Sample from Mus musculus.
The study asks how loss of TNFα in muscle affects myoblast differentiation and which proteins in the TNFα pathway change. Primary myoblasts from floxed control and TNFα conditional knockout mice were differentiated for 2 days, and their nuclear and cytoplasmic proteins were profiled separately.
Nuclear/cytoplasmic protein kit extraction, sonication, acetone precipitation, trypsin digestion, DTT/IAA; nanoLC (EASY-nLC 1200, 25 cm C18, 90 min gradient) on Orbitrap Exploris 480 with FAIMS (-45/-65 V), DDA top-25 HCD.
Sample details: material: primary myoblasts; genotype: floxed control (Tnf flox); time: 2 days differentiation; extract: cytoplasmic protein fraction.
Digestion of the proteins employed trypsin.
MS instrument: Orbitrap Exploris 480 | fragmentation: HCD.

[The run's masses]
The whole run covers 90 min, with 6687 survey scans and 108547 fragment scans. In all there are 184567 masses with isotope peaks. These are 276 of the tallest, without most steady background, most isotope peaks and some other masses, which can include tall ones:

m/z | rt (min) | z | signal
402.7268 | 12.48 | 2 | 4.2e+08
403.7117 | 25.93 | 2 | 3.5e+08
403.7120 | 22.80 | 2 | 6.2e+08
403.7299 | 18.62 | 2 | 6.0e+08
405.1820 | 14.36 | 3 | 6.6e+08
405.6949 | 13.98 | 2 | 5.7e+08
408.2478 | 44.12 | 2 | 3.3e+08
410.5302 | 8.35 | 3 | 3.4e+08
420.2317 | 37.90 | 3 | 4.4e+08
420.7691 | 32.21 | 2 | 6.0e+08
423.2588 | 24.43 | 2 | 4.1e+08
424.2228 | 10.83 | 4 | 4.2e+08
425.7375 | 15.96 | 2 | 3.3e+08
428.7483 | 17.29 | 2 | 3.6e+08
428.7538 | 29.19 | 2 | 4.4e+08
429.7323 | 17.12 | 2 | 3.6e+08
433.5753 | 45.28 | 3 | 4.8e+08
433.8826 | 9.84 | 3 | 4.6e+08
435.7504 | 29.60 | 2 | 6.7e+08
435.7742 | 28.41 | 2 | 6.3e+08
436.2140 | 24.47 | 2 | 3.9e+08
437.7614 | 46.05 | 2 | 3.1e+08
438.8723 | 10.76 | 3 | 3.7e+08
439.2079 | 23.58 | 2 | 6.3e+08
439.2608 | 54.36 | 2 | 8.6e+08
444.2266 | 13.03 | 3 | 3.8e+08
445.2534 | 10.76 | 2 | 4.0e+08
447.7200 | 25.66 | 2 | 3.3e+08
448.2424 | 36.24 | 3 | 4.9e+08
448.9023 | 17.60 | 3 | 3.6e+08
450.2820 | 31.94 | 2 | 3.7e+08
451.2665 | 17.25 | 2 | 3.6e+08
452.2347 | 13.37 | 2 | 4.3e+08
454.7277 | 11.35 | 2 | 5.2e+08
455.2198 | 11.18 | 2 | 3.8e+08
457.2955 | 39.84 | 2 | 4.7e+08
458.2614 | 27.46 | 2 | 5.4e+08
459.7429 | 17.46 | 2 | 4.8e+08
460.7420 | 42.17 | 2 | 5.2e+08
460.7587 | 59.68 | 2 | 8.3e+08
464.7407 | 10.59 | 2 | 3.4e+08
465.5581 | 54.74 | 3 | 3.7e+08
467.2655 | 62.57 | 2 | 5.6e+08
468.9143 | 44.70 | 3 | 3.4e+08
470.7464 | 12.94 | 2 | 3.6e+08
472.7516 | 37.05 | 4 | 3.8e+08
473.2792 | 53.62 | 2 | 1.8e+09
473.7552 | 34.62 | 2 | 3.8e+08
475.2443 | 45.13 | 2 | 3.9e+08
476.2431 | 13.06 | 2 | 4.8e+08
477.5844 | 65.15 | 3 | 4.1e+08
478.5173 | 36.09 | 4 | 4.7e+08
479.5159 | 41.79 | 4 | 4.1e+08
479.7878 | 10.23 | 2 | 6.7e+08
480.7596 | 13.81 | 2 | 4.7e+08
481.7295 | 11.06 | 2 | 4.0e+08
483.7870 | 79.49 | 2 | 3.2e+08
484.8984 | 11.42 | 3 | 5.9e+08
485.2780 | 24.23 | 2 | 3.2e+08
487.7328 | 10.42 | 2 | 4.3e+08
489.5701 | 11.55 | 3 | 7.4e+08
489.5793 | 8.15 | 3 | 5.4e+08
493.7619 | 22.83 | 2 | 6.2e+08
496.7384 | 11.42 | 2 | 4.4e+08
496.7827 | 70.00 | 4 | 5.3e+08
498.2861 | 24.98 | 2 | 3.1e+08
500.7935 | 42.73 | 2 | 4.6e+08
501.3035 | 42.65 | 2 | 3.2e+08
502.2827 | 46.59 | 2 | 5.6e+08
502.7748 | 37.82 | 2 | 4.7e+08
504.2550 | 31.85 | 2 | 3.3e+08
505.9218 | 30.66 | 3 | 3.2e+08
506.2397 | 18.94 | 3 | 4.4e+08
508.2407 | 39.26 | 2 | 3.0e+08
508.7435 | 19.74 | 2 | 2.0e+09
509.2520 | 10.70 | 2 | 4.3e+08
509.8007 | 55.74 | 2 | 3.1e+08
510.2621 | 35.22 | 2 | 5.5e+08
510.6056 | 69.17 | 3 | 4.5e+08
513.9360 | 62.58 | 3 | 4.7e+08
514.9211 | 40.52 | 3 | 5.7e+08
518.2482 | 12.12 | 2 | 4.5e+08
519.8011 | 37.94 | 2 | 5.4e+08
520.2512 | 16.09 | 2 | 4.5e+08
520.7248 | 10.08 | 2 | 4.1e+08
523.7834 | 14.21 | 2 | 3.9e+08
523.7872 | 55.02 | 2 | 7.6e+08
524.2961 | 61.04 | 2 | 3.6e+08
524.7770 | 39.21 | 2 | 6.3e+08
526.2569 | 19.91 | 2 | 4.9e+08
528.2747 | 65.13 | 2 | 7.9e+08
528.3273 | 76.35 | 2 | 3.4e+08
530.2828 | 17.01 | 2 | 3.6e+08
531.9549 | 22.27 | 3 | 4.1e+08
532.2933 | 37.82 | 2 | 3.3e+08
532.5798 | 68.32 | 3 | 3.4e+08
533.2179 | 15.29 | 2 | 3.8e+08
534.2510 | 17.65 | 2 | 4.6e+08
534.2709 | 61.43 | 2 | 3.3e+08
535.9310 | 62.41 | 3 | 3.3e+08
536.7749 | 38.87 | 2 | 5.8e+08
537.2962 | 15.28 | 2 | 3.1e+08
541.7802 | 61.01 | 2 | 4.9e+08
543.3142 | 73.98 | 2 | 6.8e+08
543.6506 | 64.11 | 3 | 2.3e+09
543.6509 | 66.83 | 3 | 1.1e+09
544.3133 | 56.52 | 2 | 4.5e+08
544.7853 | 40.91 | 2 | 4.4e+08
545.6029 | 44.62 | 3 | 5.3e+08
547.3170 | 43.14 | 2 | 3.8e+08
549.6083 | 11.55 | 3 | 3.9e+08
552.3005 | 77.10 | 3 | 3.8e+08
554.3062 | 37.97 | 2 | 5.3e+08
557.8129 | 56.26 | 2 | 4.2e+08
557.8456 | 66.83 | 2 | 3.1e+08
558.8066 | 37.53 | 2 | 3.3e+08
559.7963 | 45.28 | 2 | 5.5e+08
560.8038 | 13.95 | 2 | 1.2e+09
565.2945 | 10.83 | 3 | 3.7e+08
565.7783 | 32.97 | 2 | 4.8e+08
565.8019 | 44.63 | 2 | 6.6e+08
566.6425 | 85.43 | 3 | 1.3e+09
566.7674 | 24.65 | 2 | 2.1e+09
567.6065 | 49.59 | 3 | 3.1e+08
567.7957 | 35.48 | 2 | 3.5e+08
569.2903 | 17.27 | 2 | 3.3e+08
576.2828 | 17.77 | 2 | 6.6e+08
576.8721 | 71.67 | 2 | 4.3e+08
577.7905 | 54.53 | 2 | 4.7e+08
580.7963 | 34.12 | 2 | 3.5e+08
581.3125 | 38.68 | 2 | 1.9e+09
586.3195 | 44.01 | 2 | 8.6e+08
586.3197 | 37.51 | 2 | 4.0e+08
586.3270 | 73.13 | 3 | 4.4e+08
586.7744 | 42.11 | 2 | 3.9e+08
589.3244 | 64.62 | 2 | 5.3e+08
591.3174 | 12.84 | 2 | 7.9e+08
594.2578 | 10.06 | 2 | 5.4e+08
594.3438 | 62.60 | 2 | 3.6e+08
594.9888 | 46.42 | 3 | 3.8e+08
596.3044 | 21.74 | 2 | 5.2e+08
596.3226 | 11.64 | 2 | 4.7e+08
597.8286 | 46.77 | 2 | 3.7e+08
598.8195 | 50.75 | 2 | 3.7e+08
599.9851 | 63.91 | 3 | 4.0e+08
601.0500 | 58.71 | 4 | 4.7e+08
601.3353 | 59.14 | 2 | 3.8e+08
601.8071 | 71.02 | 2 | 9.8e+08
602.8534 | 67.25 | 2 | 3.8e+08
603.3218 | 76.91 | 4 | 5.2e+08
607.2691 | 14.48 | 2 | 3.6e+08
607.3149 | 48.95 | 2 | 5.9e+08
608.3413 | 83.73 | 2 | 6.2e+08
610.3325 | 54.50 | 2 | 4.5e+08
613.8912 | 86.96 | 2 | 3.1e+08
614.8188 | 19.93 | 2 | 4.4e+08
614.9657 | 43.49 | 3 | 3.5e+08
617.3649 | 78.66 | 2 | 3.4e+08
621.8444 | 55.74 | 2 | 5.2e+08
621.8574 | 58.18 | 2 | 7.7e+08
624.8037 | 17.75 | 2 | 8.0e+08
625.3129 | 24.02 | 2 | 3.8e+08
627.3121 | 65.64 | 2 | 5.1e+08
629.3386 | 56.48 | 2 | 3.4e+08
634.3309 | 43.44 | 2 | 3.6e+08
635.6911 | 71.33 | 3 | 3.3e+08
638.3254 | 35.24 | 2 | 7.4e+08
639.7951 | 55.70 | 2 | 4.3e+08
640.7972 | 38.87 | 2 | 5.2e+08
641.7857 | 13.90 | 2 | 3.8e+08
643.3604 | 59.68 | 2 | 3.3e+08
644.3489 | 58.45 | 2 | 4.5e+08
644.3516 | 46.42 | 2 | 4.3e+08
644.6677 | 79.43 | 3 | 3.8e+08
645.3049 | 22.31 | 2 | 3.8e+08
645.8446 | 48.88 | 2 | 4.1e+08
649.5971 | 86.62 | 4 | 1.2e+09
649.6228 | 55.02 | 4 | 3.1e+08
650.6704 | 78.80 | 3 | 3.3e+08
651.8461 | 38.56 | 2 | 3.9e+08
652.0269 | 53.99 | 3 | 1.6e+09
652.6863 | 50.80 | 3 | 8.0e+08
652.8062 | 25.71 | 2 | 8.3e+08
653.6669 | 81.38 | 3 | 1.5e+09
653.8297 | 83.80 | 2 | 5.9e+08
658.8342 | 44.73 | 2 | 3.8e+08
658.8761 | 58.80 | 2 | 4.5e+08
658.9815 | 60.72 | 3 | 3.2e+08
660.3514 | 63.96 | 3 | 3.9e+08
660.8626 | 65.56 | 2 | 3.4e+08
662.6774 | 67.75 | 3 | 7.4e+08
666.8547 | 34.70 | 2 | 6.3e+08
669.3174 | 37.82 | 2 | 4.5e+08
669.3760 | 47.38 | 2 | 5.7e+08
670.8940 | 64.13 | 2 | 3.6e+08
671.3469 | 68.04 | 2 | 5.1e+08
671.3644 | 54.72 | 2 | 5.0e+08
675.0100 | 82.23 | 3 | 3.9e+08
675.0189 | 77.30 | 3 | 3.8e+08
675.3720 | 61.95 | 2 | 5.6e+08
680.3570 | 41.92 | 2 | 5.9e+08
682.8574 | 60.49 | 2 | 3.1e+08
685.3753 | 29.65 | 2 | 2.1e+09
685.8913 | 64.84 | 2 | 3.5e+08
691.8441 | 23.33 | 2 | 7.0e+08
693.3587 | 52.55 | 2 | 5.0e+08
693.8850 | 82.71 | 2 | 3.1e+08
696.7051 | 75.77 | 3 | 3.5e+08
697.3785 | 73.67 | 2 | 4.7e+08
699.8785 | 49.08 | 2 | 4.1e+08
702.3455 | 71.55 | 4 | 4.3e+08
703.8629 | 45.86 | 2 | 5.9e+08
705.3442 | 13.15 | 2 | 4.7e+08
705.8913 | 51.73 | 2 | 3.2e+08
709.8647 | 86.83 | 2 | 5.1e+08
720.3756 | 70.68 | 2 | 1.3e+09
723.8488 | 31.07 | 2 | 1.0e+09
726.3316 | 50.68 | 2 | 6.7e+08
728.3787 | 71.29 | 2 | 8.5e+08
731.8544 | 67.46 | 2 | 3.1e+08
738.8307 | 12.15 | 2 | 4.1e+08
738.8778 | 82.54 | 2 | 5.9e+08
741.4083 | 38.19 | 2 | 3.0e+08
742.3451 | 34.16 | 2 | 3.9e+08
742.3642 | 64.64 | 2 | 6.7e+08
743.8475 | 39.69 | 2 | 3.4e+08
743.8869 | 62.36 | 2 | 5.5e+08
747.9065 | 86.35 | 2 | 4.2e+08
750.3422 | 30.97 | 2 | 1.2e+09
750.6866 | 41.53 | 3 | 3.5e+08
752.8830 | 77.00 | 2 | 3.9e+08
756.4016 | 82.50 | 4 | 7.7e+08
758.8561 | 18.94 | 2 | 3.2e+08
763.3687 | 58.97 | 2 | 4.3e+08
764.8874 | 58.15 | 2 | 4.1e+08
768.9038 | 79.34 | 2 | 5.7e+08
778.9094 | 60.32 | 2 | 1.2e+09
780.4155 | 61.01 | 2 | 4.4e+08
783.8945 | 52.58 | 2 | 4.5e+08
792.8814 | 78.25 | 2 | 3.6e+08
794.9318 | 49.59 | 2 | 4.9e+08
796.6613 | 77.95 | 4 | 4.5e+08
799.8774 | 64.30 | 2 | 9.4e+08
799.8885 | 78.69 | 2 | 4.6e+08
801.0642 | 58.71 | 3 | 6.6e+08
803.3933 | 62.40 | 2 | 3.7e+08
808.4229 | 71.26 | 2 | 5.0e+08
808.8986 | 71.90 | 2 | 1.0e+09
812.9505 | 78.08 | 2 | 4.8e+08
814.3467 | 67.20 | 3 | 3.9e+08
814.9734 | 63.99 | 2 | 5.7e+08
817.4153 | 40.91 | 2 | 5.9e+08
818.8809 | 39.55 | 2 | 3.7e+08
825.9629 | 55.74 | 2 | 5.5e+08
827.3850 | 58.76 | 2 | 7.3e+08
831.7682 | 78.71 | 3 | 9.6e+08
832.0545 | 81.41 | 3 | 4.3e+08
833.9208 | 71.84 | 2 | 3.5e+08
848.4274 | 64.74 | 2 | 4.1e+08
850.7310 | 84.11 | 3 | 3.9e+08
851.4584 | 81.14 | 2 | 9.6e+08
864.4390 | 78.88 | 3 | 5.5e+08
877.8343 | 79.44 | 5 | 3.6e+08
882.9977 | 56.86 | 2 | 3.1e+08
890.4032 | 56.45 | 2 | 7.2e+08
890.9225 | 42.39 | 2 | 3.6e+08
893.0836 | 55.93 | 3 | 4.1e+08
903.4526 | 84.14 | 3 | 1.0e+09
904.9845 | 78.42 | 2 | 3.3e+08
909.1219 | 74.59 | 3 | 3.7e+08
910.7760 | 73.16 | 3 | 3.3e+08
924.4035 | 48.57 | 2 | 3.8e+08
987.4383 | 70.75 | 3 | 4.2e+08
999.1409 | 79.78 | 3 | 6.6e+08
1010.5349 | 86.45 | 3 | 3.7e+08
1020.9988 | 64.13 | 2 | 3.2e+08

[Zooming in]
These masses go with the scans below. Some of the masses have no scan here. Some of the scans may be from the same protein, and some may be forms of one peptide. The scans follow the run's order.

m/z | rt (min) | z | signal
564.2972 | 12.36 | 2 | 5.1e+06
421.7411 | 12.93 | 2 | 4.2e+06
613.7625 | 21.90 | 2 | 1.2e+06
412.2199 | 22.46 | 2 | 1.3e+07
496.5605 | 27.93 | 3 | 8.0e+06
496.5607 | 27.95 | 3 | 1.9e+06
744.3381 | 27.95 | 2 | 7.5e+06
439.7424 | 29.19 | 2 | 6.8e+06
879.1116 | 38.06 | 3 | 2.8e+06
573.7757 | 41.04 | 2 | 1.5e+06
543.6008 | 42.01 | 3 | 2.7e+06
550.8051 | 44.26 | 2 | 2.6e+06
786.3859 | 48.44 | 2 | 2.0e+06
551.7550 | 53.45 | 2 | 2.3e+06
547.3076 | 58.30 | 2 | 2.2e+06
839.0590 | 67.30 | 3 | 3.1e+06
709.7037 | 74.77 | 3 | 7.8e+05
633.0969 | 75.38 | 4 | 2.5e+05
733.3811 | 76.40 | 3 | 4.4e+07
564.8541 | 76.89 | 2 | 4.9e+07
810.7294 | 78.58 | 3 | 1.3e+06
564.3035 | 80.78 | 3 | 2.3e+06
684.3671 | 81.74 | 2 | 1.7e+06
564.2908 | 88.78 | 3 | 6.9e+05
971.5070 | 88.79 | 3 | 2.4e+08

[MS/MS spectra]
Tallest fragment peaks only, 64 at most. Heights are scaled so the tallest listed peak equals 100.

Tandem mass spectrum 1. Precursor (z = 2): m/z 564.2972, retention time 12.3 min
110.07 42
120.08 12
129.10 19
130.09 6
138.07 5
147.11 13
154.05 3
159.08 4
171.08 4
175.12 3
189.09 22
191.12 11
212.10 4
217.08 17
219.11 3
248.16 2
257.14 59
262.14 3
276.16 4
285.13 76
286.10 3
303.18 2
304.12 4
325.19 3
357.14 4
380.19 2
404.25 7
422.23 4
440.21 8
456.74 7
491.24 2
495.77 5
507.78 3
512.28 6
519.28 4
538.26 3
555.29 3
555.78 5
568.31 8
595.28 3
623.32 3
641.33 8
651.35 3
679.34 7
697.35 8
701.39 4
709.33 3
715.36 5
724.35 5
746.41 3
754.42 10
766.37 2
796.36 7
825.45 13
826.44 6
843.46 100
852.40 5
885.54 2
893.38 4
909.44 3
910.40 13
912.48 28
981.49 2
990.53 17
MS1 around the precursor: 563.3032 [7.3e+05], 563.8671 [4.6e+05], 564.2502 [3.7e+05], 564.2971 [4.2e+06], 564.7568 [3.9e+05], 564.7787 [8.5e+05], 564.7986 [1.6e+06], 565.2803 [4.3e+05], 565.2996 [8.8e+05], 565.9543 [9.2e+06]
Hits:
* HFPNIDKEK [99%]
Protein: Cytoplasmic dynein 1 heavy chain 1 (Dync1h1, Q9JHU4)
Peak annotations:
- y1+, 147.11
- y2+, 276.16
- y3+, 404.25
- y4+, 519.28
- y6+, 746.41
- y7+, 843.46
- y7++, 422.23
- y8+, 990.53
- y8++, 495.77
- b2+, 285.13
- b6+, 724.35
- b8+, 981.49
- b8++, 491.24
- y1-H2O+, 129.10
- y1-NH3+, 130.09
- y7-H2O+, 825.45
- y7-NH3+, 826.44
- a2+, 257.14
- precursor-H2O++, 555.29
- precursor-NH3++, 555.78
- int(PN), 212.10
- int(PNI), 325.19
- int(PNID), 440.21
- int(PNIDK), 568.31
- int(PNIDKE), 697.35
- immonium H, 110.07
- immonium F, 120.08

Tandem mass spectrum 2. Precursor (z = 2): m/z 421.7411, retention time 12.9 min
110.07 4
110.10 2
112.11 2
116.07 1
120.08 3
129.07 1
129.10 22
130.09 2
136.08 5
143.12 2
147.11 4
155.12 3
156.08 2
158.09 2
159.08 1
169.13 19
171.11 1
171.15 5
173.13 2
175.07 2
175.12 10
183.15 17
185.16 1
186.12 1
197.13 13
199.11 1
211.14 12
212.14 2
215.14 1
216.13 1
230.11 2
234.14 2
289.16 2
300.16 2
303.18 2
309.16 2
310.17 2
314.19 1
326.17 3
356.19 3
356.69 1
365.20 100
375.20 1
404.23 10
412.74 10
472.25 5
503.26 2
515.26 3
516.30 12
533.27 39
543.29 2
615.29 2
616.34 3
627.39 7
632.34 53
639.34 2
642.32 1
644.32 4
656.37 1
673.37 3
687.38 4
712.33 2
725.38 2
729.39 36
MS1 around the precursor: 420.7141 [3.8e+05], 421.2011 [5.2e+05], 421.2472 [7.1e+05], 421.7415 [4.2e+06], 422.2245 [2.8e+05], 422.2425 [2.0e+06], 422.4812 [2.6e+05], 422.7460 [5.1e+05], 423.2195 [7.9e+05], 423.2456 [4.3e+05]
Hits:
* LPVETQR [99%]
Protein: Cytoplasmic dynein 1 heavy chain 1 (Dync1h1, Q9JHU4)
Peak annotations:
- y1+, 175.12
- y2+, 303.18
- y3+, 404.23
- y4+, 533.27
- y5+, 632.34
- y6+, 729.39
- y6++, 365.20
- b2+, 211.14
- y1-NH3+, 158.09
- y4-H2O+, 515.26
- y6-H2O++, 356.19
- y6-NH3++, 356.69
- a2+, 183.15
- precursor-H2O++, 412.74
- int(PV-CO), 169.13
- int(PV), 197.13
- int(TQ), 230.11
- int(PVE), 326.17

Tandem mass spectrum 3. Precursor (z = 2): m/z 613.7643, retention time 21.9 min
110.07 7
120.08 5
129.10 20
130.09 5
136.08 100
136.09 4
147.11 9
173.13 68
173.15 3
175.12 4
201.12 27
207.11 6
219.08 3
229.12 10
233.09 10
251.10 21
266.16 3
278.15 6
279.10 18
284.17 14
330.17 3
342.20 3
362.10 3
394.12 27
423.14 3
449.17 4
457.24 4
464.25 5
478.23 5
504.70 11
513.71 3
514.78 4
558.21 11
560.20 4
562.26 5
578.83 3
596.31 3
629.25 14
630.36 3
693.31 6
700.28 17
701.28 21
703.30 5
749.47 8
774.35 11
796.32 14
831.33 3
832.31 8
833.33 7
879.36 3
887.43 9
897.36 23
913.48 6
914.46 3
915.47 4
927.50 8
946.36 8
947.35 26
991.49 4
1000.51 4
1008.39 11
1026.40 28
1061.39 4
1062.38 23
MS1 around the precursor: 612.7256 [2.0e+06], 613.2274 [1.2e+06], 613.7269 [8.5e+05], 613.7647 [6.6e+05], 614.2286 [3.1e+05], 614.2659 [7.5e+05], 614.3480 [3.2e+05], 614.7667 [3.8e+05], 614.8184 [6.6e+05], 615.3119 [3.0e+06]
Hits:
* SLETCMYDHK [99%]
Protein: Cytoplasmic dynein 1 heavy chain 1 (Dync1h1, Q9JHU4)
Peak annotations:
- y1+, 147.11
- y2+, 284.17
- y4+, 562.26
- y5+, 693.31
- y6+, 796.32
- y7+, 897.36
- y8+, 1026.40
- y8++, 513.71
- b2+, 201.12
- b3+, 330.17
- y1-H2O+, 129.10
- y1-NH3+, 130.09
- y2-H2O+, 266.16
- y7-H2O+, 879.36
- y8-H2O+, 1008.39
- y8-H2O++, 504.70
- b9-H2O+, 1062.38
- a2+, 173.13
- int(YD-CO), 251.10
- int(YD), 279.10
- immonium H, 110.07
- immonium Y, 136.08

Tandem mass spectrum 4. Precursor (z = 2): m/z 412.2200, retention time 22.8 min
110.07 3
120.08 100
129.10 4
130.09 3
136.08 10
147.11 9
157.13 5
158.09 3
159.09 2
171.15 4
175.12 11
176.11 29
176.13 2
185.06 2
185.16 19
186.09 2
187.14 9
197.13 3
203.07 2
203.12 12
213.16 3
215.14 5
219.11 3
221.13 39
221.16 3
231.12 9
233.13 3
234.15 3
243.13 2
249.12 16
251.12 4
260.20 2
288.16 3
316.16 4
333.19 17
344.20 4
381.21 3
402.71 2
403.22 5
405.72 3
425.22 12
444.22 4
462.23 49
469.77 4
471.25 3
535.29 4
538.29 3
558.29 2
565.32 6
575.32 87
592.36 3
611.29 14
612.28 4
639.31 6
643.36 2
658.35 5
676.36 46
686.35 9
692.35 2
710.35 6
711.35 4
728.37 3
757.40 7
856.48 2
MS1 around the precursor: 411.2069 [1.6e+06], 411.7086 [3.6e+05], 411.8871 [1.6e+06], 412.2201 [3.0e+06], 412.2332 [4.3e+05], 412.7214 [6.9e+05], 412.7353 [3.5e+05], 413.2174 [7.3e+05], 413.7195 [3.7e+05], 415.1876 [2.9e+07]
Hits:
* FTIESAR [99%]
Protein: Cytoplasmic dynein 1 heavy chain 1 (Dync1h1, Q9JHU4)
Peak annotations:
- y1+, 175.12
- y3+, 333.19
- y4+, 462.23
- y5+, 575.32
- y5++, 288.16
- y6+, 676.36
- b2+, 249.12
- y1-NH3+, 158.09
- y3-NH3+, 316.16
- y4-H2O+, 444.22
- y5-NH3+, 558.29
- y6-H2O+, 658.35
- b2-H2O+, 231.12
- b3-H2O+, 344.20
- a2+, 221.13
- precursor-H2O++, 403.22
- int(TI-CO), 187.14
- int(TI-H2O), 197.13
- int(TI), 215.14
- int(IE), 243.13
- immonium F, 120.08

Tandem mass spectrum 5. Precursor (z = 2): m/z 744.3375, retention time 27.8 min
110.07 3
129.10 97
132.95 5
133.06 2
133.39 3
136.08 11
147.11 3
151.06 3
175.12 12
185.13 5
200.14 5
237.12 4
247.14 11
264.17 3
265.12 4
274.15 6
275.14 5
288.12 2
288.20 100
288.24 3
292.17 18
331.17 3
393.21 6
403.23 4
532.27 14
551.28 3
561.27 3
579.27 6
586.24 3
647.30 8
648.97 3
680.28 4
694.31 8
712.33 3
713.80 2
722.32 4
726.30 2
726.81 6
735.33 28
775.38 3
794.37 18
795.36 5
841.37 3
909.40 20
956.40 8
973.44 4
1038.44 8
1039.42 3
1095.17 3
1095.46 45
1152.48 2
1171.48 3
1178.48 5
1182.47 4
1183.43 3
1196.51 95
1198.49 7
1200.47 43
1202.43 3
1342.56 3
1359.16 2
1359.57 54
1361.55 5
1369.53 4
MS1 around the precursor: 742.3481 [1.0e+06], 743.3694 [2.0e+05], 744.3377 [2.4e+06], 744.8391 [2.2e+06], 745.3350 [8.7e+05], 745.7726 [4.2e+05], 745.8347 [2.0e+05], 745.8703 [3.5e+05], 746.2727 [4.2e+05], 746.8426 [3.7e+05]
Hits:
* KYTGEDFDEDLR [99%]
Protein: Cytoplasmic dynein 1 heavy chain 1 (Dync1h1, Q9JHU4)
Peak annotations:
- y1+, 175.12
- y2+, 288.20
- y3+, 403.23
- y4+, 532.27
- y5+, 647.30
- y6+, 794.37
- y7+, 909.40
- y8+, 1038.44
- y9+, 1095.46
- y10+, 1196.51
- y11+, 1359.57
- y11++, 680.28
- b2+, 292.17
- b3+, 393.21
- b5+, 579.27
- b6+, 694.31
- b7+, 841.37
- b8+, 956.40
- b10+, 1200.47
- y10-H2O+, 1178.48
- y11-NH3+, 1342.56
- b2-H2O+, 274.15
- b2-NH3+, 275.14
- b5-H2O+, 561.27
- b10-H2O+, 1182.47
- b10-NH3+, 1183.43
- a2+, 264.17
- precursor-H2O++, 735.33
- int(YT), 265.12
- int(TGE), 288.12
- immonium Y, 136.08

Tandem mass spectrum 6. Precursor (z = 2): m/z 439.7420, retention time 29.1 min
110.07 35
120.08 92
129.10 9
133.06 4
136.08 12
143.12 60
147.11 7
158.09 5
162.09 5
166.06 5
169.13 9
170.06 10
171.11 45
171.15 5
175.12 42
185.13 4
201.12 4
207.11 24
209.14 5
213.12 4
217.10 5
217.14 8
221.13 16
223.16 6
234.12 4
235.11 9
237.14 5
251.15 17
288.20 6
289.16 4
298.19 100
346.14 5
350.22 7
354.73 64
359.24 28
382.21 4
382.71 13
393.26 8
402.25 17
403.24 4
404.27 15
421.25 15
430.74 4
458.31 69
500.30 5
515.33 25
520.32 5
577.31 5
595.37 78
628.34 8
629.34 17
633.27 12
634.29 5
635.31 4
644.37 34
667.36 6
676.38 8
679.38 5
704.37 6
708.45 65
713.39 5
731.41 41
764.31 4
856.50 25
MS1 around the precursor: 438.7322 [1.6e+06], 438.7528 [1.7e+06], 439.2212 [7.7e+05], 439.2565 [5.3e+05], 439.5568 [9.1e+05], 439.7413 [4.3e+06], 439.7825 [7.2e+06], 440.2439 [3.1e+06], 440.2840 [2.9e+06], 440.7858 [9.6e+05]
Hits:
* FSEILNR [99%]
Protein: Cytoplasmic dynein 1 heavy chain 1 (Dync1h1, Q9JHU4)
Peak annotations:
- y1+, 175.12
- y2+, 289.16
- y3+, 402.25
- y4+, 515.33
- y5+, 644.37
- y6+, 731.41
- b2+, 235.11
- b6+, 704.37
- y1-NH3+, 158.09
- y6-H2O+, 713.39
- b2-H2O+, 217.10
- b3-H2O+, 346.14
- a2+, 207.11
- immonium F, 120.08

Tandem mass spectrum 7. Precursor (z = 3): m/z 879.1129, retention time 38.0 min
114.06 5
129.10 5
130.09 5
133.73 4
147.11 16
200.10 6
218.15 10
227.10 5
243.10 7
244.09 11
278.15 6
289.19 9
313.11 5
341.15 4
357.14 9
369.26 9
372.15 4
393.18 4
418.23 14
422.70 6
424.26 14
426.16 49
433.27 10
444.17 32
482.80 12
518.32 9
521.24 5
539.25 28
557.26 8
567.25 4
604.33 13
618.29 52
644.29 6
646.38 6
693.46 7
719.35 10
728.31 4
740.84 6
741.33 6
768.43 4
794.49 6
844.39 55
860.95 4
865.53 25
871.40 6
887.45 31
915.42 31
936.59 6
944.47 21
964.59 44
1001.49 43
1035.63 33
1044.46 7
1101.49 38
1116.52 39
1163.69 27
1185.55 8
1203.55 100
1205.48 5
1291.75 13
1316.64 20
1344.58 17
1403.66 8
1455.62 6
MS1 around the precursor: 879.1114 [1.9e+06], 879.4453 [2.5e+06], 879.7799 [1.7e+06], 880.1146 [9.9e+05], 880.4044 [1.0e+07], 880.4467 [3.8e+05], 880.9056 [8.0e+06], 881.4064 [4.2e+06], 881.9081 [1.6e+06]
Hits:
* VLRPQVTAVAQQN(+0.98)QGEAPEPQDMK [90%]
* VLRPQVTAVAQQNQ(+0.98)GEAPEPQDMK [5%]
The peaks do not settle the modification site.
Protein: Cytoplasmic dynein 1 heavy chain 1 (Dync1h1, Q9JHU4)
Peak annotations under the best match:
- y1+, 147.11
- y2+, 278.15
- y3+, 393.18
- y4+, 521.24
- y5+, 618.29
- y7+, 844.39
- y7++, 422.70
- y8+, 915.42
- y9+, 1044.46
- y10+, 1101.49
- y12+, 1344.58
- b3+, 369.26
- b7+, 794.49
- b8+, 865.53
- b8++, 433.27
- b9+, 964.59
- b9++, 482.80
- b10+, 1035.63
- b10++, 518.32
- b11+, 1163.69
- b12+, 1291.75
- b12++, 646.38
- b16++, 860.95
- y1-H2O+, 129.10
- y1-NH3+, 130.09
- y13-NH3++, 728.31
- b8-H2O++, 424.26
- int(AQ), 200.10
- int(PE), 227.10
- int(QN(+0.98)), 244.09
- int(PQD), 341.15
- int(QQN(+0.98)), 372.15

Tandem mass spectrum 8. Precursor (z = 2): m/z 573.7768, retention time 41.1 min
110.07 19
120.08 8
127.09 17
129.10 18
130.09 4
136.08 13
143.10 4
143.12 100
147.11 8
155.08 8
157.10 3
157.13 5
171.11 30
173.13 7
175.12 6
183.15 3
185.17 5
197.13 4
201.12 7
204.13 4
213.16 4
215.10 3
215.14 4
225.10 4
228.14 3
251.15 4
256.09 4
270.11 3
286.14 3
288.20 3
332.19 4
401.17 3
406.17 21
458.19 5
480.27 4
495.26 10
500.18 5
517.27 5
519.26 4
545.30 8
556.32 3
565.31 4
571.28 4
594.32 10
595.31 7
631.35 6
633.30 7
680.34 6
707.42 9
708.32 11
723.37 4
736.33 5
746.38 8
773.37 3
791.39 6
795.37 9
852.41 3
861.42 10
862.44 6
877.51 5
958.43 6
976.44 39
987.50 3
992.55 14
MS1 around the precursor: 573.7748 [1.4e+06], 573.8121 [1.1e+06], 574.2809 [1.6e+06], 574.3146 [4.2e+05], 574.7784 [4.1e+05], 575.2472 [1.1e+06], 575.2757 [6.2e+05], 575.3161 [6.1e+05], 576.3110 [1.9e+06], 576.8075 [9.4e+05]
Hits:
* AVDDLNLHSY [99%]
Protein: Cytoplasmic dynein 1 heavy chain 1 (Dync1h1, Q9JHU4)
Peak annotations:
- y3+, 406.17
- y4+, 519.26
- y5+, 633.30
- y6+, 746.38
- y7+, 861.42
- y8+, 976.44
- b2+, 171.11
- b3+, 286.14
- b4+, 401.17
- y8-H2O+, 958.43
- b7-H2O+, 723.37
- a2+, 143.12
- int(VD), 215.10
- int(HS), 225.10
- int(LN), 228.14
- int(LH), 251.15
- immonium H, 110.07
- immonium Y, 136.08

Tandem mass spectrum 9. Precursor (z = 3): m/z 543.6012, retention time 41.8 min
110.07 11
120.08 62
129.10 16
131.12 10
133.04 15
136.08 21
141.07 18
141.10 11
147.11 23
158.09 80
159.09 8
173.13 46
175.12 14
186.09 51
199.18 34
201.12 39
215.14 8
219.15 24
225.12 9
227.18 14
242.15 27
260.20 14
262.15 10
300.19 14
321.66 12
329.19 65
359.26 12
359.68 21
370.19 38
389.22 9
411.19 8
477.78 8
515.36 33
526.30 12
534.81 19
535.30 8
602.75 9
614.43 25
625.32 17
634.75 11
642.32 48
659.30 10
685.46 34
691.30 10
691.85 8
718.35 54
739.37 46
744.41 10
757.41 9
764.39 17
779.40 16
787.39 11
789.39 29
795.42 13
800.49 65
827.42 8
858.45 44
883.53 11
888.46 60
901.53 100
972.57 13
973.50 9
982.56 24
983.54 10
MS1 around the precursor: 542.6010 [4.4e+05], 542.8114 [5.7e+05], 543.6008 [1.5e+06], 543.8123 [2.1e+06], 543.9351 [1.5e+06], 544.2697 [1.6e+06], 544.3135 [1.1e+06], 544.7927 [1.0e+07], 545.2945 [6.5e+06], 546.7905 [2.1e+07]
Hits:
* IQFVGAC(+57.02)NPPTDPGR [90%]
Protein: Cytoplasmic dynein 1 heavy chain 1 (Dync1h1, Q9JHU4)
Peak annotations:
- y1+, 175.12
- y3+, 329.19
- y6+, 642.32
- y6++, 321.66
- y7+, 739.37
- y7++, 370.19
- b2+, 242.15
- b3+, 389.22
- y1-NH3+, 158.09
- b2-NH3+, 225.12
- int(PPTD), 411.19
- immonium F, 120.08
- immonium C(cam), 133.04
Probably mixed in: NATDAVGVVLK/2 at m/z 543.81, with y1+ 147.11, b2+ 186.09, y2+ 260.20, y3+ 359.26, y5+ 515.36, y6+ 614.43, y7+ 685.46, y8+ 800.49, b9+ 827.42, y9+ 901.53, y10+ 972.57

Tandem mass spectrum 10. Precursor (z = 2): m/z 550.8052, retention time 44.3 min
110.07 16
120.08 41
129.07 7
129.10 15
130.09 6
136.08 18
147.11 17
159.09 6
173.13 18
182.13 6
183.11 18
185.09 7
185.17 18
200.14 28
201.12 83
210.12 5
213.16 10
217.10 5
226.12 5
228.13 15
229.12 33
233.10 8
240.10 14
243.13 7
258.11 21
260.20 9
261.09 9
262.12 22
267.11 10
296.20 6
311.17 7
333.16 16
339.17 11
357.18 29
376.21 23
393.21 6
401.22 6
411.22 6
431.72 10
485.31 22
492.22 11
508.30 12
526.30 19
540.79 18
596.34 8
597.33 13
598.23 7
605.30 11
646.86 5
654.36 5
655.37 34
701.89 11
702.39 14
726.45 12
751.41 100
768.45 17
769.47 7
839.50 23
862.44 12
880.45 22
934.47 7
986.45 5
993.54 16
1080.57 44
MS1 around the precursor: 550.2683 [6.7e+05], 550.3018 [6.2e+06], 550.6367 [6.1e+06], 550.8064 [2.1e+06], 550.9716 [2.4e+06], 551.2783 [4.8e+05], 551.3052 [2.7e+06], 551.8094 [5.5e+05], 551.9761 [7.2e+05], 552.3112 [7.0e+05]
Hits:
* FNALFVRPH [60%]
Protein: Cytoplasmic dynein 1 heavy chain 1 (Dync1h1, Q9JHU4), if the peptide is right
Peak annotations:
- y4+, 508.30
- y5+, 655.37
- y6+, 768.45
- y7+, 839.50
- b2+, 262.12
- b3+, 333.16
- immonium H, 110.07
- immonium F, 120.08

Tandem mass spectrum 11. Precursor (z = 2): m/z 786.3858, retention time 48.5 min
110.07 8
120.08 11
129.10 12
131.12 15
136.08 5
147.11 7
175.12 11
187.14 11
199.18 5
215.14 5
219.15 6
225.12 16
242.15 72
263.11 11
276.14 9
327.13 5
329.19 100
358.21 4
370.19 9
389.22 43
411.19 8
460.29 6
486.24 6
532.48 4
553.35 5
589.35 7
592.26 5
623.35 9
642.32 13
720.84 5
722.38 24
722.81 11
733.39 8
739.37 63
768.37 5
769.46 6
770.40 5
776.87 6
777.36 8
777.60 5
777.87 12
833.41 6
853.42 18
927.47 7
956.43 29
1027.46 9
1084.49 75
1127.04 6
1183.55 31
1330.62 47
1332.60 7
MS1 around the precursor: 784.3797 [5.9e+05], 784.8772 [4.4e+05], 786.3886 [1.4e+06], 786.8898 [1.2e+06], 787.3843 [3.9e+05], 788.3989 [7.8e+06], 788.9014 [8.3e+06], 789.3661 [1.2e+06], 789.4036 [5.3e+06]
Compared with scan 9, the neutral mass is about 57.02 Da lighter. Shared peaks include that scan's b2+, b3+, y1+, y3+, y6+, y7+ and y7++.
Hits:
* IQFVGACNPPTDPGR [99%]
Protein: Cytoplasmic dynein 1 heavy chain 1 (Dync1h1, Q9JHU4)
Peak annotations:
- y1+, 175.12
- y3+, 329.19
- y6+, 642.32
- y7+, 739.37
- y7++, 370.19
- y8+, 853.42
- y9+, 956.43
- y10+, 1027.46
- y11+, 1084.49
- y12+, 1183.55
- y13+, 1330.62
- b2+, 242.15
- b3+, 389.22
- b8+, 833.41
- y14-H2O++, 720.84
- b2-NH3+, 225.12
- precursor-NH3++, 777.87
- int(QF), 276.14
- immonium F, 120.08

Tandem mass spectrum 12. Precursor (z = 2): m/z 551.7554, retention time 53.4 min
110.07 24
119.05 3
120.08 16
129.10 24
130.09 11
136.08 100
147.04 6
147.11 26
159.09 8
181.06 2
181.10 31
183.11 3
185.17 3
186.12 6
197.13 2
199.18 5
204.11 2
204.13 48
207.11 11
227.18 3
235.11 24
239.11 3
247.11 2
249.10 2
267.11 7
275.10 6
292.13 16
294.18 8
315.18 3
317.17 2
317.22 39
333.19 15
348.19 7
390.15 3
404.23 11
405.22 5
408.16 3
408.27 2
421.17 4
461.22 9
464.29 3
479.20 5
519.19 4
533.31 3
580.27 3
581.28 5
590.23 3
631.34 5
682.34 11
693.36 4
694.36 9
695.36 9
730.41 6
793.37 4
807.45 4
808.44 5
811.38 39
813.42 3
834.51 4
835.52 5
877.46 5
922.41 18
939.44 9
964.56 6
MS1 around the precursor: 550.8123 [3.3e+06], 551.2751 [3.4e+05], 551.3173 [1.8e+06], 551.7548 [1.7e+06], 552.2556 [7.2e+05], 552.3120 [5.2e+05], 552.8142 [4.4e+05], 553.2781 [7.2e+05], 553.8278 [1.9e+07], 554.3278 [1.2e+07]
Hits:
* YQEMFAWK [99%]
Protein: Cytoplasmic dynein 1 heavy chain 1 (Dync1h1, Q9JHU4)
Peak annotations:
- y1+, 147.11
- y2+, 333.19
- y3+, 404.23
- y5+, 682.34
- y6+, 811.38
- y7+, 939.44
- b2+, 292.13
- b3+, 421.17
- y1-H2O+, 129.10
- y1-NH3+, 130.09
- y6-H2O+, 793.37
- y7-NH3+, 922.41
- y7-H2O++, 461.22
- b2-NH3+, 275.10
- int(EMF-H2O), 390.15
- int(EMF), 408.16
- int(EMFA), 479.20
- immonium F, 120.08
- immonium Y, 136.08
- immonium W, 159.09

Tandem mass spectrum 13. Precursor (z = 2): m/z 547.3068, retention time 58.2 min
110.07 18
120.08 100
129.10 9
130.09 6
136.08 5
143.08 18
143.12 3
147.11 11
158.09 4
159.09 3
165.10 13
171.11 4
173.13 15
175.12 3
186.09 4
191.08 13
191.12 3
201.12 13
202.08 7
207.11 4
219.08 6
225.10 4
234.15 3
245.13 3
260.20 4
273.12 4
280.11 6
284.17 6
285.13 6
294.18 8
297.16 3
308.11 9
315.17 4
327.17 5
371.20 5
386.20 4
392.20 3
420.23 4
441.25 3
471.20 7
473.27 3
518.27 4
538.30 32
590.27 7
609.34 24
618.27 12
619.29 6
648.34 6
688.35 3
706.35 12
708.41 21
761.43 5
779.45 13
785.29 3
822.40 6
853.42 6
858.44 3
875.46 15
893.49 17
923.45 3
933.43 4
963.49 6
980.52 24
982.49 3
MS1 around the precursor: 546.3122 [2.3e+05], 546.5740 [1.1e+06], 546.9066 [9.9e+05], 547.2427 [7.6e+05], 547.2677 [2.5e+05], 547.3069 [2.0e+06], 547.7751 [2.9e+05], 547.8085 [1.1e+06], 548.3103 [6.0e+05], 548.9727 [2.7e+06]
Hits:
* ISNAVAPFFK [99%]
Protein: Cytoplasmic dynein 1 heavy chain 1 (Dync1h1, Q9JHU4)
Peak annotations:
- y1+, 147.11
- y2+, 294.18
- y3+, 441.25
- y4+, 538.30
- y5+, 609.34
- y6+, 708.41
- y7+, 779.45
- y8+, 893.49
- y9+, 980.52
- b2+, 201.12
- b3+, 315.17
- b4+, 386.20
- y1-H2O+, 129.10
- y1-NH3+, 130.09
- y9-NH3+, 963.49
- b3-H2O+, 297.16
- a2+, 173.13
- int(AV-CO), 143.12
- int(NA-CO), 158.09
- int(AV), 171.11
- int(NA), 186.09
- int(SN), 202.08
- int(PF), 245.13
- int(SNA), 273.12
- int(PFF), 392.20
- immonium F, 120.08

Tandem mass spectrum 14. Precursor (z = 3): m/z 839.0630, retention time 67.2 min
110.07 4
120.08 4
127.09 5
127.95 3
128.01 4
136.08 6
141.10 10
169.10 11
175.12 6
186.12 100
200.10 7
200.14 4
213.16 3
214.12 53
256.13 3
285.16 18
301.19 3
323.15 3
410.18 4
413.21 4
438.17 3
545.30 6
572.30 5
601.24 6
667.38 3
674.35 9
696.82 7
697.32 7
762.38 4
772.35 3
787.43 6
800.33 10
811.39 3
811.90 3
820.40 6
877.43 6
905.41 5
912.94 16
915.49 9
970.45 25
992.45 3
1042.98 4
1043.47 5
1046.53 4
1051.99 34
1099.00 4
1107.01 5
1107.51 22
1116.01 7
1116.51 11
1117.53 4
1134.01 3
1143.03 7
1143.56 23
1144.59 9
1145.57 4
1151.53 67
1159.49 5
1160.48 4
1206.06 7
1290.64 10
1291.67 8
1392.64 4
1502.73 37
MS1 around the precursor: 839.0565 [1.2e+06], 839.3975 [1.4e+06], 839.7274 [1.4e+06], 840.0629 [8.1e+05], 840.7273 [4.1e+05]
Hits:
* NVAQYN(+0.98)ANHPDFPMQIEQLER [99%]
Protein: Cytoplasmic dynein 1 heavy chain 1 (Dync1h1, Q9JHU4)
Peak annotations:
- y1+, 175.12
- y4+, 545.30
- y5+, 674.35
- y6+, 787.43
- y7+, 915.49
- y8+, 1046.53
- y9++, 572.30
- y10+, 1290.64
- y12+, 1502.73
- y13++, 820.40
- y14++, 877.43
- y15++, 912.94
- y16++, 970.45
- y17++, 1051.99
- y18++, 1116.01
- y19++, 1151.53
- b2+, 214.12
- b3+, 285.16
- b4+, 413.21
- y13-H2O++, 811.39
- y13-NH3++, 811.90
- y17-H2O++, 1042.98
- y17-NH3++, 1043.47
- y18-H2O++, 1107.01
- y18-NH3++, 1107.51
- y19-NH3++, 1143.03
- a2+, 186.12
- int(AQ), 200.10
- int(ANH), 323.15
- int(N(+0.98)ANH), 438.17
- immonium H, 110.07
- immonium F, 120.08
- immonium Y, 136.08
- y18++ isotope, 1116.51

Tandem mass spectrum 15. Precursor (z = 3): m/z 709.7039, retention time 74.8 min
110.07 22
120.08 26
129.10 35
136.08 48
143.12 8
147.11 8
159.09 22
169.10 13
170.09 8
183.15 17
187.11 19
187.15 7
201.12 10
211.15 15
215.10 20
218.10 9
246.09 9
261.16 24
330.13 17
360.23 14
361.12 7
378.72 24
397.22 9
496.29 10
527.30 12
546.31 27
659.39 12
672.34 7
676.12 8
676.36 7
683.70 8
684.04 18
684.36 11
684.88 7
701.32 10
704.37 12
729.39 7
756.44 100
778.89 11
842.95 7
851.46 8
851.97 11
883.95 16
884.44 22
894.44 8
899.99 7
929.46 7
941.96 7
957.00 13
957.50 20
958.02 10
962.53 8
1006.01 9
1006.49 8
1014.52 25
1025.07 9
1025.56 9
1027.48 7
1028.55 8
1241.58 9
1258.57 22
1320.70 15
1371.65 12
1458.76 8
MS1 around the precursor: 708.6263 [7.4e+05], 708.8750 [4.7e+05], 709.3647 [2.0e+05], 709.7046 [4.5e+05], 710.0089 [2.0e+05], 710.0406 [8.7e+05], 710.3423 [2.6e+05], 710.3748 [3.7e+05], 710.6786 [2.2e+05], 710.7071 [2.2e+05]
Hits:
* VDDLNLHSYSNLPIWVNK [99%]
Protein: Cytoplasmic dynein 1 heavy chain 1 (Dync1h1, Q9JHU4)
Peak annotations:
- y1+, 147.11
- y2+, 261.16
- y3+, 360.23
- y4+, 546.31
- y5+, 659.39
- y6+, 756.44
- y6++, 378.72
- y11+, 1320.70
- y12++, 729.39
- y14++, 842.95
- y16++, 957.00
- y17++, 1014.52
- b2+, 215.10
- b3+, 330.13
- b8+, 894.44
- b11+, 1258.57
- b12+, 1371.65
- b15++, 884.44
- y1-H2O+, 129.10
- y9-NH3++, 527.30
- y17-NH3++, 1006.01
- a2+, 187.11
- int(LP-CO), 183.15
- int(LP), 211.15
- int(PIWV), 496.29
- immonium H, 110.07
- immonium Y, 136.08
- immonium W, 159.09
- y16++ isotope, 957.50

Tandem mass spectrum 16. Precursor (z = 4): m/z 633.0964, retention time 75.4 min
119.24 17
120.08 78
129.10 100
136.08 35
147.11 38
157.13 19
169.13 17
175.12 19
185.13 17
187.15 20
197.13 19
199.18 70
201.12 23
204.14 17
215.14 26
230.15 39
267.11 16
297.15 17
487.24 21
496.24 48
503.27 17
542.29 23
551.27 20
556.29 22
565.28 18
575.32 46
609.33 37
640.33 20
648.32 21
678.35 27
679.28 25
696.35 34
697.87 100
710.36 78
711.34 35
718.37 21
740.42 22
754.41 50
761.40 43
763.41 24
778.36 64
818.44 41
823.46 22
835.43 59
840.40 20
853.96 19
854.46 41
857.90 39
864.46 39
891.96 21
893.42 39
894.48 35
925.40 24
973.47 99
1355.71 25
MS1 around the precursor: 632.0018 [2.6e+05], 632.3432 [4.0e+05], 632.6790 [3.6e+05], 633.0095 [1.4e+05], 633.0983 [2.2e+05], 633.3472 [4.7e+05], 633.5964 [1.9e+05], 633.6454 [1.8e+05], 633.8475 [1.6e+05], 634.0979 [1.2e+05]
Hits:
* TKPVTGN(+0.98)LRPEEALQALTIYEGK [70%]
Protein: Cytoplasmic dynein 1 heavy chain 1 (Dync1h1, Q9JHU4), if the peptide is right
Peak annotations:
- y1+, 147.11
- y2+, 204.14
- y4+, 496.24
- y5+, 609.33
- y6+, 710.36
- y7+, 823.46
- y8+, 894.48
- b2+, 230.15
- b13++, 697.87
- b14++, 754.41
- b14+++, 503.27
- b15++, 818.44
- b16++, 853.96
- y1-H2O+, 129.10
- immonium Y, 136.08

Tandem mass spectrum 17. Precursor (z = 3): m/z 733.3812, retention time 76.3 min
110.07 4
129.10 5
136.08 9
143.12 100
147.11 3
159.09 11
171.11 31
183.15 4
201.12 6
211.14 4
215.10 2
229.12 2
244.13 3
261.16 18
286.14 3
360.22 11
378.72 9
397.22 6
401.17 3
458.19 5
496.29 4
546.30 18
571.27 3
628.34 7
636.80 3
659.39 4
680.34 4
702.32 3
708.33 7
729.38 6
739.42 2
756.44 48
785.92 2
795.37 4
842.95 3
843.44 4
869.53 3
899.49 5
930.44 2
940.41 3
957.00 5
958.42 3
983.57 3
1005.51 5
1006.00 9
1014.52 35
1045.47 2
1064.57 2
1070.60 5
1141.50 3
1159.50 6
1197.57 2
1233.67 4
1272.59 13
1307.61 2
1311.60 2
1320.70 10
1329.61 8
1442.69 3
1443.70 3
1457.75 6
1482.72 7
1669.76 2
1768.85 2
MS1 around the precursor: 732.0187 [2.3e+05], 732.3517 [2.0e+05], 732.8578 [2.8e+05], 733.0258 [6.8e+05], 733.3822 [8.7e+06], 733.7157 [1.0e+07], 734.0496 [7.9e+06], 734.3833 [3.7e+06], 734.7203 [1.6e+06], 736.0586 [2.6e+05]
Relative to scan 15, the neutral mass is about 71.03 Da heavier. Recurring here: that scan's y5+, y6+, y6++, y11+, y12++, y14++, y16++ and y17++. Moved by the same mass: that scan's b2+ to 286.14 (b3+ here), b3+ to 401.17 (b4+ here), b11+ to 1329.61 (b12+ here), b12+ to 1442.69 (b13+ here).
Hits:
* AVDDLNLHSYSNLPIWVNK [99%]
Protein: Cytoplasmic dynein 1 heavy chain 1 (Dync1h1, Q9JHU4)
Peak annotations:
- y1+, 147.11
- y2+, 261.16
- y3+, 360.22
- y4+, 546.30
- y5+, 659.39
- y6+, 756.44
- y6++, 378.72
- y7+, 869.53
- y8+, 983.57
- y9+, 1070.60
- y10+, 1233.67
- y11+, 1320.70
- y12+, 1457.75
- y12++, 729.38
- y13++, 785.92
- y14++, 842.95
- y15++, 899.49
- y16++, 957.00
- y17++, 1014.52
- b2+, 171.11
- b3+, 286.14
- b4+, 401.17
- b12+, 1329.61
- b13+, 1442.69
- y1-H2O+, 129.10
- y2-NH3+, 244.13
- y6-NH3+, 739.42
- y17-H2O++, 1005.51
- y17-NH3++, 1006.00
- b12-H2O+, 1311.60
- a2+, 143.12
- int(LP-CO), 183.15
- int(DL-CO), 201.12
- int(LP), 211.14
- int(VD), 215.10
- int(DL), 229.12
- int(PIW), 397.22
- int(DDLN), 458.19
- int(PIWV), 496.29
- immonium H, 110.07
- immonium Y, 136.08
- immonium W, 159.09
- b13+ isotope, 1443.70

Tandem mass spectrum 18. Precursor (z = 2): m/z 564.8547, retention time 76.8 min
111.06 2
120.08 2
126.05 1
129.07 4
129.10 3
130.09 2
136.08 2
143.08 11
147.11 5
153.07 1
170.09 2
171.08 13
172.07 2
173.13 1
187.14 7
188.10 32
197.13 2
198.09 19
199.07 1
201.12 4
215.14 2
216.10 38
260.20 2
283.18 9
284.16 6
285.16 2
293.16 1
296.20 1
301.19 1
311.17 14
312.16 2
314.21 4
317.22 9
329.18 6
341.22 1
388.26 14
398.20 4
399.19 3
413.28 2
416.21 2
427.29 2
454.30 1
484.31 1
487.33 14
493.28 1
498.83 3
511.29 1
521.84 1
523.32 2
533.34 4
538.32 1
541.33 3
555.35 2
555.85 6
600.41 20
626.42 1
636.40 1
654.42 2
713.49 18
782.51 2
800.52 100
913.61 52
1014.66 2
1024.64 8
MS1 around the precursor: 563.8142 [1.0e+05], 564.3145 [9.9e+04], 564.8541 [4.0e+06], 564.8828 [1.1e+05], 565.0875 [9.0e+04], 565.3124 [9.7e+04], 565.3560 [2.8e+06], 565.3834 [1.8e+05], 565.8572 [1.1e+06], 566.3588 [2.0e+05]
Hits:
* NTISLLVAGLK [99%]
Protein: Cytoplasmic dynein 1 heavy chain 1 (Dync1h1, Q9JHU4)
Peak annotations:
- y1+, 147.11
- y2+, 260.20
- y3+, 317.22
- y4+, 388.26
- y5+, 487.33
- y6+, 600.41
- y7+, 713.49
- y8+, 800.52
- y9+, 913.61
- y10+, 1014.66
- b2+, 216.10
- b3+, 329.18
- b4+, 416.21
- y1-H2O+, 129.10
- y1-NH3+, 130.09
- y8-H2O+, 782.51
- y10-H2O++, 498.83
- b2-H2O+, 198.09
- b2-NH3+, 199.07
- b3-H2O+, 311.17
- b3-NH3+, 312.16
- b4-H2O+, 398.20
- b4-NH3+, 399.19
- b5-H2O+, 511.29
- a2+, 188.10
- a3+, 301.19
- precursor-H2O++, 555.85
- int(AG), 129.07
- int(IS-CO), 173.13
- int(TI-CO), 187.14
- int(TI-H2O), 197.13
- int(IS), 201.12
- int(TI), 215.14
- int(ISL-H2O), 296.20
- int(ISL), 314.21
- int(LVAG), 341.22
- int(SLLV), 413.28
- int(ISLL), 427.29

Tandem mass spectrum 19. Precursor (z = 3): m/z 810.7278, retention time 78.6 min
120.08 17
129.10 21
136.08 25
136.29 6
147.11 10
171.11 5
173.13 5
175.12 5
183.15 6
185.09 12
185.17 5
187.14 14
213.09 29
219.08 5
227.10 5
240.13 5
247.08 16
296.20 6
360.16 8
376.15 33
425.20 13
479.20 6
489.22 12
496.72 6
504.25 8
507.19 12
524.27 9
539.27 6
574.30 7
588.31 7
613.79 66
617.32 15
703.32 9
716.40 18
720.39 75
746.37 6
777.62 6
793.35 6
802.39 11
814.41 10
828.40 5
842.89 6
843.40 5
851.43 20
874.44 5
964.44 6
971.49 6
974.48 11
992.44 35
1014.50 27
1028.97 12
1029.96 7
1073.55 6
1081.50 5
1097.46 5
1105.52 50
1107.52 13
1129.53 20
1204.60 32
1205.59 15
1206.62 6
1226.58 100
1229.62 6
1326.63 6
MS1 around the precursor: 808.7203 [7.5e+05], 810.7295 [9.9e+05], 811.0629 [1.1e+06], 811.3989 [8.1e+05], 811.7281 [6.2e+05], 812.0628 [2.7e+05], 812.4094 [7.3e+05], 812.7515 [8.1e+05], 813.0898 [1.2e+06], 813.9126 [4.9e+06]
Hits:
* MDLEKPN(+0.98)YIVPDYMPVVYDK [80%]
Protein: Cytoplasmic dynein 1 heavy chain 1 (Dync1h1, Q9JHU4), if the peptide is right
Peak annotations:
- y1+, 147.11
- y3+, 425.20
- y4+, 524.27
- y6+, 720.39
- y7+, 851.43
- y8+, 1014.50
- y9+, 1129.53
- y10+, 1226.58
- y10++, 613.79
- y16++, 971.49
- b2+, 247.08
- b3+, 360.16
- b8+, 992.44
- b8++, 496.72
- b9+, 1105.52
- b10+, 1204.60
- y1-H2O+, 129.10
- a2+, 219.08
- a8+, 964.44
- int(PN(+0.98)-CO), 185.09
- int(PN(+0.98)), 213.09
- int(PVV), 296.20
- int(PN(+0.98)Y), 376.15
- int(KPN(+0.98)Y), 504.25
- int(PDYM), 507.19
- int(PN(+0.98)YIV), 588.31
- int(PDYMPV), 703.32
- immonium Y, 136.08

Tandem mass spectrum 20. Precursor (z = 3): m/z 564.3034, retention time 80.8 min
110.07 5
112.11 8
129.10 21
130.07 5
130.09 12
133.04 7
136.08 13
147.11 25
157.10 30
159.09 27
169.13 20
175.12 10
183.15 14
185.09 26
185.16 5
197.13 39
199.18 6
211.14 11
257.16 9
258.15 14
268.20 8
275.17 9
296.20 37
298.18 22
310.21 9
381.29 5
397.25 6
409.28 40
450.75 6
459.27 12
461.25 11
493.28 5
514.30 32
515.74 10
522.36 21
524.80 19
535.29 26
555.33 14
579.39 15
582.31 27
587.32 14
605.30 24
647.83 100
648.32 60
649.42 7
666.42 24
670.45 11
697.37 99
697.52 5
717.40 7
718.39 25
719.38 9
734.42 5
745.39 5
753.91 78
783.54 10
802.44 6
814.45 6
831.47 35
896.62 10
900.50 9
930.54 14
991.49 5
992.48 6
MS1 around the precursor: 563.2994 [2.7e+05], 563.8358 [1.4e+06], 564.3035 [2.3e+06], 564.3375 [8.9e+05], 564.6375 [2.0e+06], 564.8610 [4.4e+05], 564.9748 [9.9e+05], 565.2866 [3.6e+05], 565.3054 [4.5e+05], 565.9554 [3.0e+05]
Hits:
* SPLVMDVLNIQGVQR, carrying a sodium ion in place of a proton (+21.982 Da) at an undetermined site [90%]
Protein: Cytoplasmic dynein 1 heavy chain 1 (Dync1h1, Q9JHU4)
Peak annotations:
- y1+, 175.12
- y4+, 459.27
- y5+, 587.32
- y7+, 814.45
- y10++, 582.31
- y11++, 647.83
- y12++, 697.37
- y13++, 753.91
- y14++, 802.44
- y14+++, 535.29
- b2+, 185.09
- b3+, 298.18
- b4+, 397.25
- b9+, 991.49
- y13-NH3++, 745.39
- a2+, 157.10
- int(PLV), 310.21
- b9+ isotope, 992.48

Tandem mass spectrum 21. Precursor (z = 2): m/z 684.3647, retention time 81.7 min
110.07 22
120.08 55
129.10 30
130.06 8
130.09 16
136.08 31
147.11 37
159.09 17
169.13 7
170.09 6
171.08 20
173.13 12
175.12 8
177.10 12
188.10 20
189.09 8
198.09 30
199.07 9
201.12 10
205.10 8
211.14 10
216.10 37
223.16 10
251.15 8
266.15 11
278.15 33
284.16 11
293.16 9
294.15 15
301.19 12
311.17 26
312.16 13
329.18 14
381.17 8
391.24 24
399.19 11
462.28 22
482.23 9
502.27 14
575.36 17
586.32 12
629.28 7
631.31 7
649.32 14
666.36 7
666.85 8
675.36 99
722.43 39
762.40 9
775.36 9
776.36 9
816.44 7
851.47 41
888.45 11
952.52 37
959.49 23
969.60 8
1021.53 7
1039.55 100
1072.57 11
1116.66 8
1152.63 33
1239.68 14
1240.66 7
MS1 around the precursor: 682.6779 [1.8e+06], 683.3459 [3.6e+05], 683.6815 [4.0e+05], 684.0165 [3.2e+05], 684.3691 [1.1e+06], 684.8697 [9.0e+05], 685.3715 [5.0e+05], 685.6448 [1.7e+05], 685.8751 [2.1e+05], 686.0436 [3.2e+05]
Hits:
* QSISTEFLALMK [99%]
Protein: Cytoplasmic dynein 1 heavy chain 1 (Dync1h1, Q9JHU4)
Peak annotations:
- y1+, 147.11
- y2+, 278.15
- y3+, 391.24
- y4+, 462.28
- y5+, 575.36
- y6+, 722.43
- y7+, 851.47
- y8+, 952.52
- y9+, 1039.55
- y10+, 1152.63
- y11+, 1239.68
- b2+, 216.10
- b3+, 329.18
- y1-H2O+, 129.10
- y1-NH3+, 130.09
- y9-H2O+, 1021.53
- b2-H2O+, 198.09
- b2-NH3+, 199.07
- b3-H2O+, 311.17
- b3-NH3+, 312.16
- b4-NH3+, 399.19
- b6-NH3+, 629.28
- b7-H2O+, 775.36
- b8-H2O+, 888.45
- b9-H2O+, 959.49
- b10-H2O+, 1072.57
- a2+, 188.10
- a3+, 301.19
- precursor-H2O++, 675.36
- int(ST-H2O), 171.08
- int(SI-CO), 173.13
- int(ST), 189.09
- int(SI), 201.12
- immonium F, 120.08

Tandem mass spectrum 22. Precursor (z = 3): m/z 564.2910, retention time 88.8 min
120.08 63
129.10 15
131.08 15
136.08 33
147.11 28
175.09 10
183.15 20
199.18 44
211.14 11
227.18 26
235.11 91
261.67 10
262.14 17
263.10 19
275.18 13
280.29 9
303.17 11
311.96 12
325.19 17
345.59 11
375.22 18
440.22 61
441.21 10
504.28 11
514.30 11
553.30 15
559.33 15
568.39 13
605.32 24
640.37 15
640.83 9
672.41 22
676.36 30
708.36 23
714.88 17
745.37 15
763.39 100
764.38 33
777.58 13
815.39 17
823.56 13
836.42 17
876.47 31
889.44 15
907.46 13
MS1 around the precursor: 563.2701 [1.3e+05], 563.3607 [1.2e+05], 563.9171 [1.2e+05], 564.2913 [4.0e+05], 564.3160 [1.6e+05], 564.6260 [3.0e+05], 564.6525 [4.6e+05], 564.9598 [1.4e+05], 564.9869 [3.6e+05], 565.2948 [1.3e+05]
Hits:
* DFPLNDLLSATELDK [99%]
Protein: Cytoplasmic dynein 1 heavy chain 1 (Dync1h1, Q9JHU4)
Peak annotations:
- y1+, 147.11
- y2+, 262.14
- y3+, 375.22
- y5+, 605.32
- y6+, 676.36
- y7+, 763.39
- y8+, 876.47
- y13++, 714.88
- b2+, 263.10
- b7+, 815.39
- y1-H2O+, 129.10
- y7-H2O+, 745.37
- a2+, 235.11
- int(PL-CO), 183.15
- int(LL-CO), 199.18
- int(PL), 211.14
- int(LL), 227.18
- int(PLN), 325.19
- int(PLND), 440.22
- int(PLNDL), 553.30
- immonium F, 120.08

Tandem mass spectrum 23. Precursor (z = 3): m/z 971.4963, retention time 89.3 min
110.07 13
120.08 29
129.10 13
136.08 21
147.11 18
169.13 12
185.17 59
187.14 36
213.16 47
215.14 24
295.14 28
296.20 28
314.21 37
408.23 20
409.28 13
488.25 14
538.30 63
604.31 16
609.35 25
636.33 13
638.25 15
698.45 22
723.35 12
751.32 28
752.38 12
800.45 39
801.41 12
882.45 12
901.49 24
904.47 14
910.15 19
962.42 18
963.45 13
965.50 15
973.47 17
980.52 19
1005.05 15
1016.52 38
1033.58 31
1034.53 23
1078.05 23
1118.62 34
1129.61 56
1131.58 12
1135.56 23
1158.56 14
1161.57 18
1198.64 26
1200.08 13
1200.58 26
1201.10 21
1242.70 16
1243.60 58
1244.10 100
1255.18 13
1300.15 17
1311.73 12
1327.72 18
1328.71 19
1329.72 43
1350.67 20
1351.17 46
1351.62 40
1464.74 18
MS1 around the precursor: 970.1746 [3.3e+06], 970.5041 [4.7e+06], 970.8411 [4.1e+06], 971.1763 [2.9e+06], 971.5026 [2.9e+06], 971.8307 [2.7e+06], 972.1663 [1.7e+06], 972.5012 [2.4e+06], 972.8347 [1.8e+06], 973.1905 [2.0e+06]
Compared with scan 13, the neutral mass is about 1818.87 Da heavier. Shared peaks include scan 13's y1+, y4+, y5+ and y9+.
Hits:
* VLTLSEDSPYETLHSFISNAVAPFFK [99%]
Protein: Cytoplasmic dynein 1 heavy chain 1 (Dync1h1, Q9JHU4)
Peak annotations:
- y1+, 147.11
- y4+, 538.30
- y5+, 609.35
- y9+, 980.52
- y12+, 1327.72
- y16++, 904.47
- y18++, 1034.53
- y19++, 1078.05
- y20++, 1135.56
- y21++, 1200.08
- y22++, 1243.60
- y23++, 1300.15
- y24++, 1350.67
- b2+, 213.16
- b3+, 314.21
- y1-H2O+, 129.10
- b3-H2O+, 296.20
- b4-H2O+, 409.28
- a2+, 185.17
- precursor-H2O+++, 965.50
- immonium H, 110.07
- immonium F, 120.08
- immonium Y, 136.08
- y21++ isotope, 1200.58
- y22++ isotope, 1244.10
- y24++ isotope, 1351.17

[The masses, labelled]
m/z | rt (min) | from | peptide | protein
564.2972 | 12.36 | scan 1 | HFPNIDKEK | Dync1h1
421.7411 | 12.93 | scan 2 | LPVETQR | Dync1h1
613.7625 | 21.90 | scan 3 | SLETCMYDHK | Dync1h1
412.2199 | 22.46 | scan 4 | FTIESAR | Dync1h1
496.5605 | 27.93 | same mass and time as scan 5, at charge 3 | KYTGEDFDEDLR | Dync1h1
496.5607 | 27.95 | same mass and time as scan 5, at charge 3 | KYTGEDFDEDLR | Dync1h1
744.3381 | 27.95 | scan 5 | KYTGEDFDEDLR | Dync1h1
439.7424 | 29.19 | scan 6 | FSEILNR | Dync1h1
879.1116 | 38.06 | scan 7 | VLRPQVTAVAQQN(+0.98)QGEAPEPQDMK (site uncertain) | Dync1h1
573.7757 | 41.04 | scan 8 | AVDDLNLHSY | Dync1h1
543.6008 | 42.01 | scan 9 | IQFVGAC(+57.02)NPPTDPGR | Dync1h1
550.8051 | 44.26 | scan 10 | FNALFVRPH (uncertain) | Dync1h1, if the peptide is right
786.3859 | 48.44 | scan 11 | IQFVGACNPPTDPGR | Dync1h1
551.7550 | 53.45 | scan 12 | YQEMFAWK | Dync1h1
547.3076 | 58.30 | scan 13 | ISNAVAPFFK | Dync1h1
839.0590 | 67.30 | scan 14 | NVAQYN(+0.98)ANHPDFPMQIEQLER | Dync1h1
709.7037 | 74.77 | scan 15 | VDDLNLHSYSNLPIWVNK | Dync1h1
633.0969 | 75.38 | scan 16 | TKPVTGN(+0.98)LRPEEALQALTIYEGK (uncertain) | Dync1h1, if the peptide is right
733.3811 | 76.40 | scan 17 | AVDDLNLHSYSNLPIWVNK | Dync1h1
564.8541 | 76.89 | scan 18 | NTISLLVAGLK | Dync1h1
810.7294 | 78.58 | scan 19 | MDLEKPN(+0.98)YIVPDYMPVVYDK (uncertain) | Dync1h1, if the peptide is right
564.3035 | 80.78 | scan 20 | SPLVMDVLNIQGVQR, carrying a sodium ion in place of a proton (+21.982 Da) at an undetermined site | Dync1h1
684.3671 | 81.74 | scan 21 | QSISTEFLALMK | Dync1h1
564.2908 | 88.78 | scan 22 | DFPLNDLLSATELDK | Dync1h1
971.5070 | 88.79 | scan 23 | VLTLSEDSPYETLHSFISNAVAPFFK | Dync1h1

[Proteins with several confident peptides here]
- Scans 1, 2, 3, 4, 5, 6, 7, 8, 9, 11, 12, 13, 14, 15, 17, 18, 20, 21, 22 and 23: 19 peptides of Cytoplasmic dynein 1 heavy chain 1 (Dync1h1, Q9JHU4). These scans cover residues 135-160, 336-350, 481-504, 716-722, 797-807, 861-870, 872-878, 882-900, 981-988, 1559-1565, 1567-1578, 1583-1597, 2466-2486, 2704-2718, 2855-2863 and 2964-2975 of its 4644 residues. Scans 10, 16 and 19 may belong here too.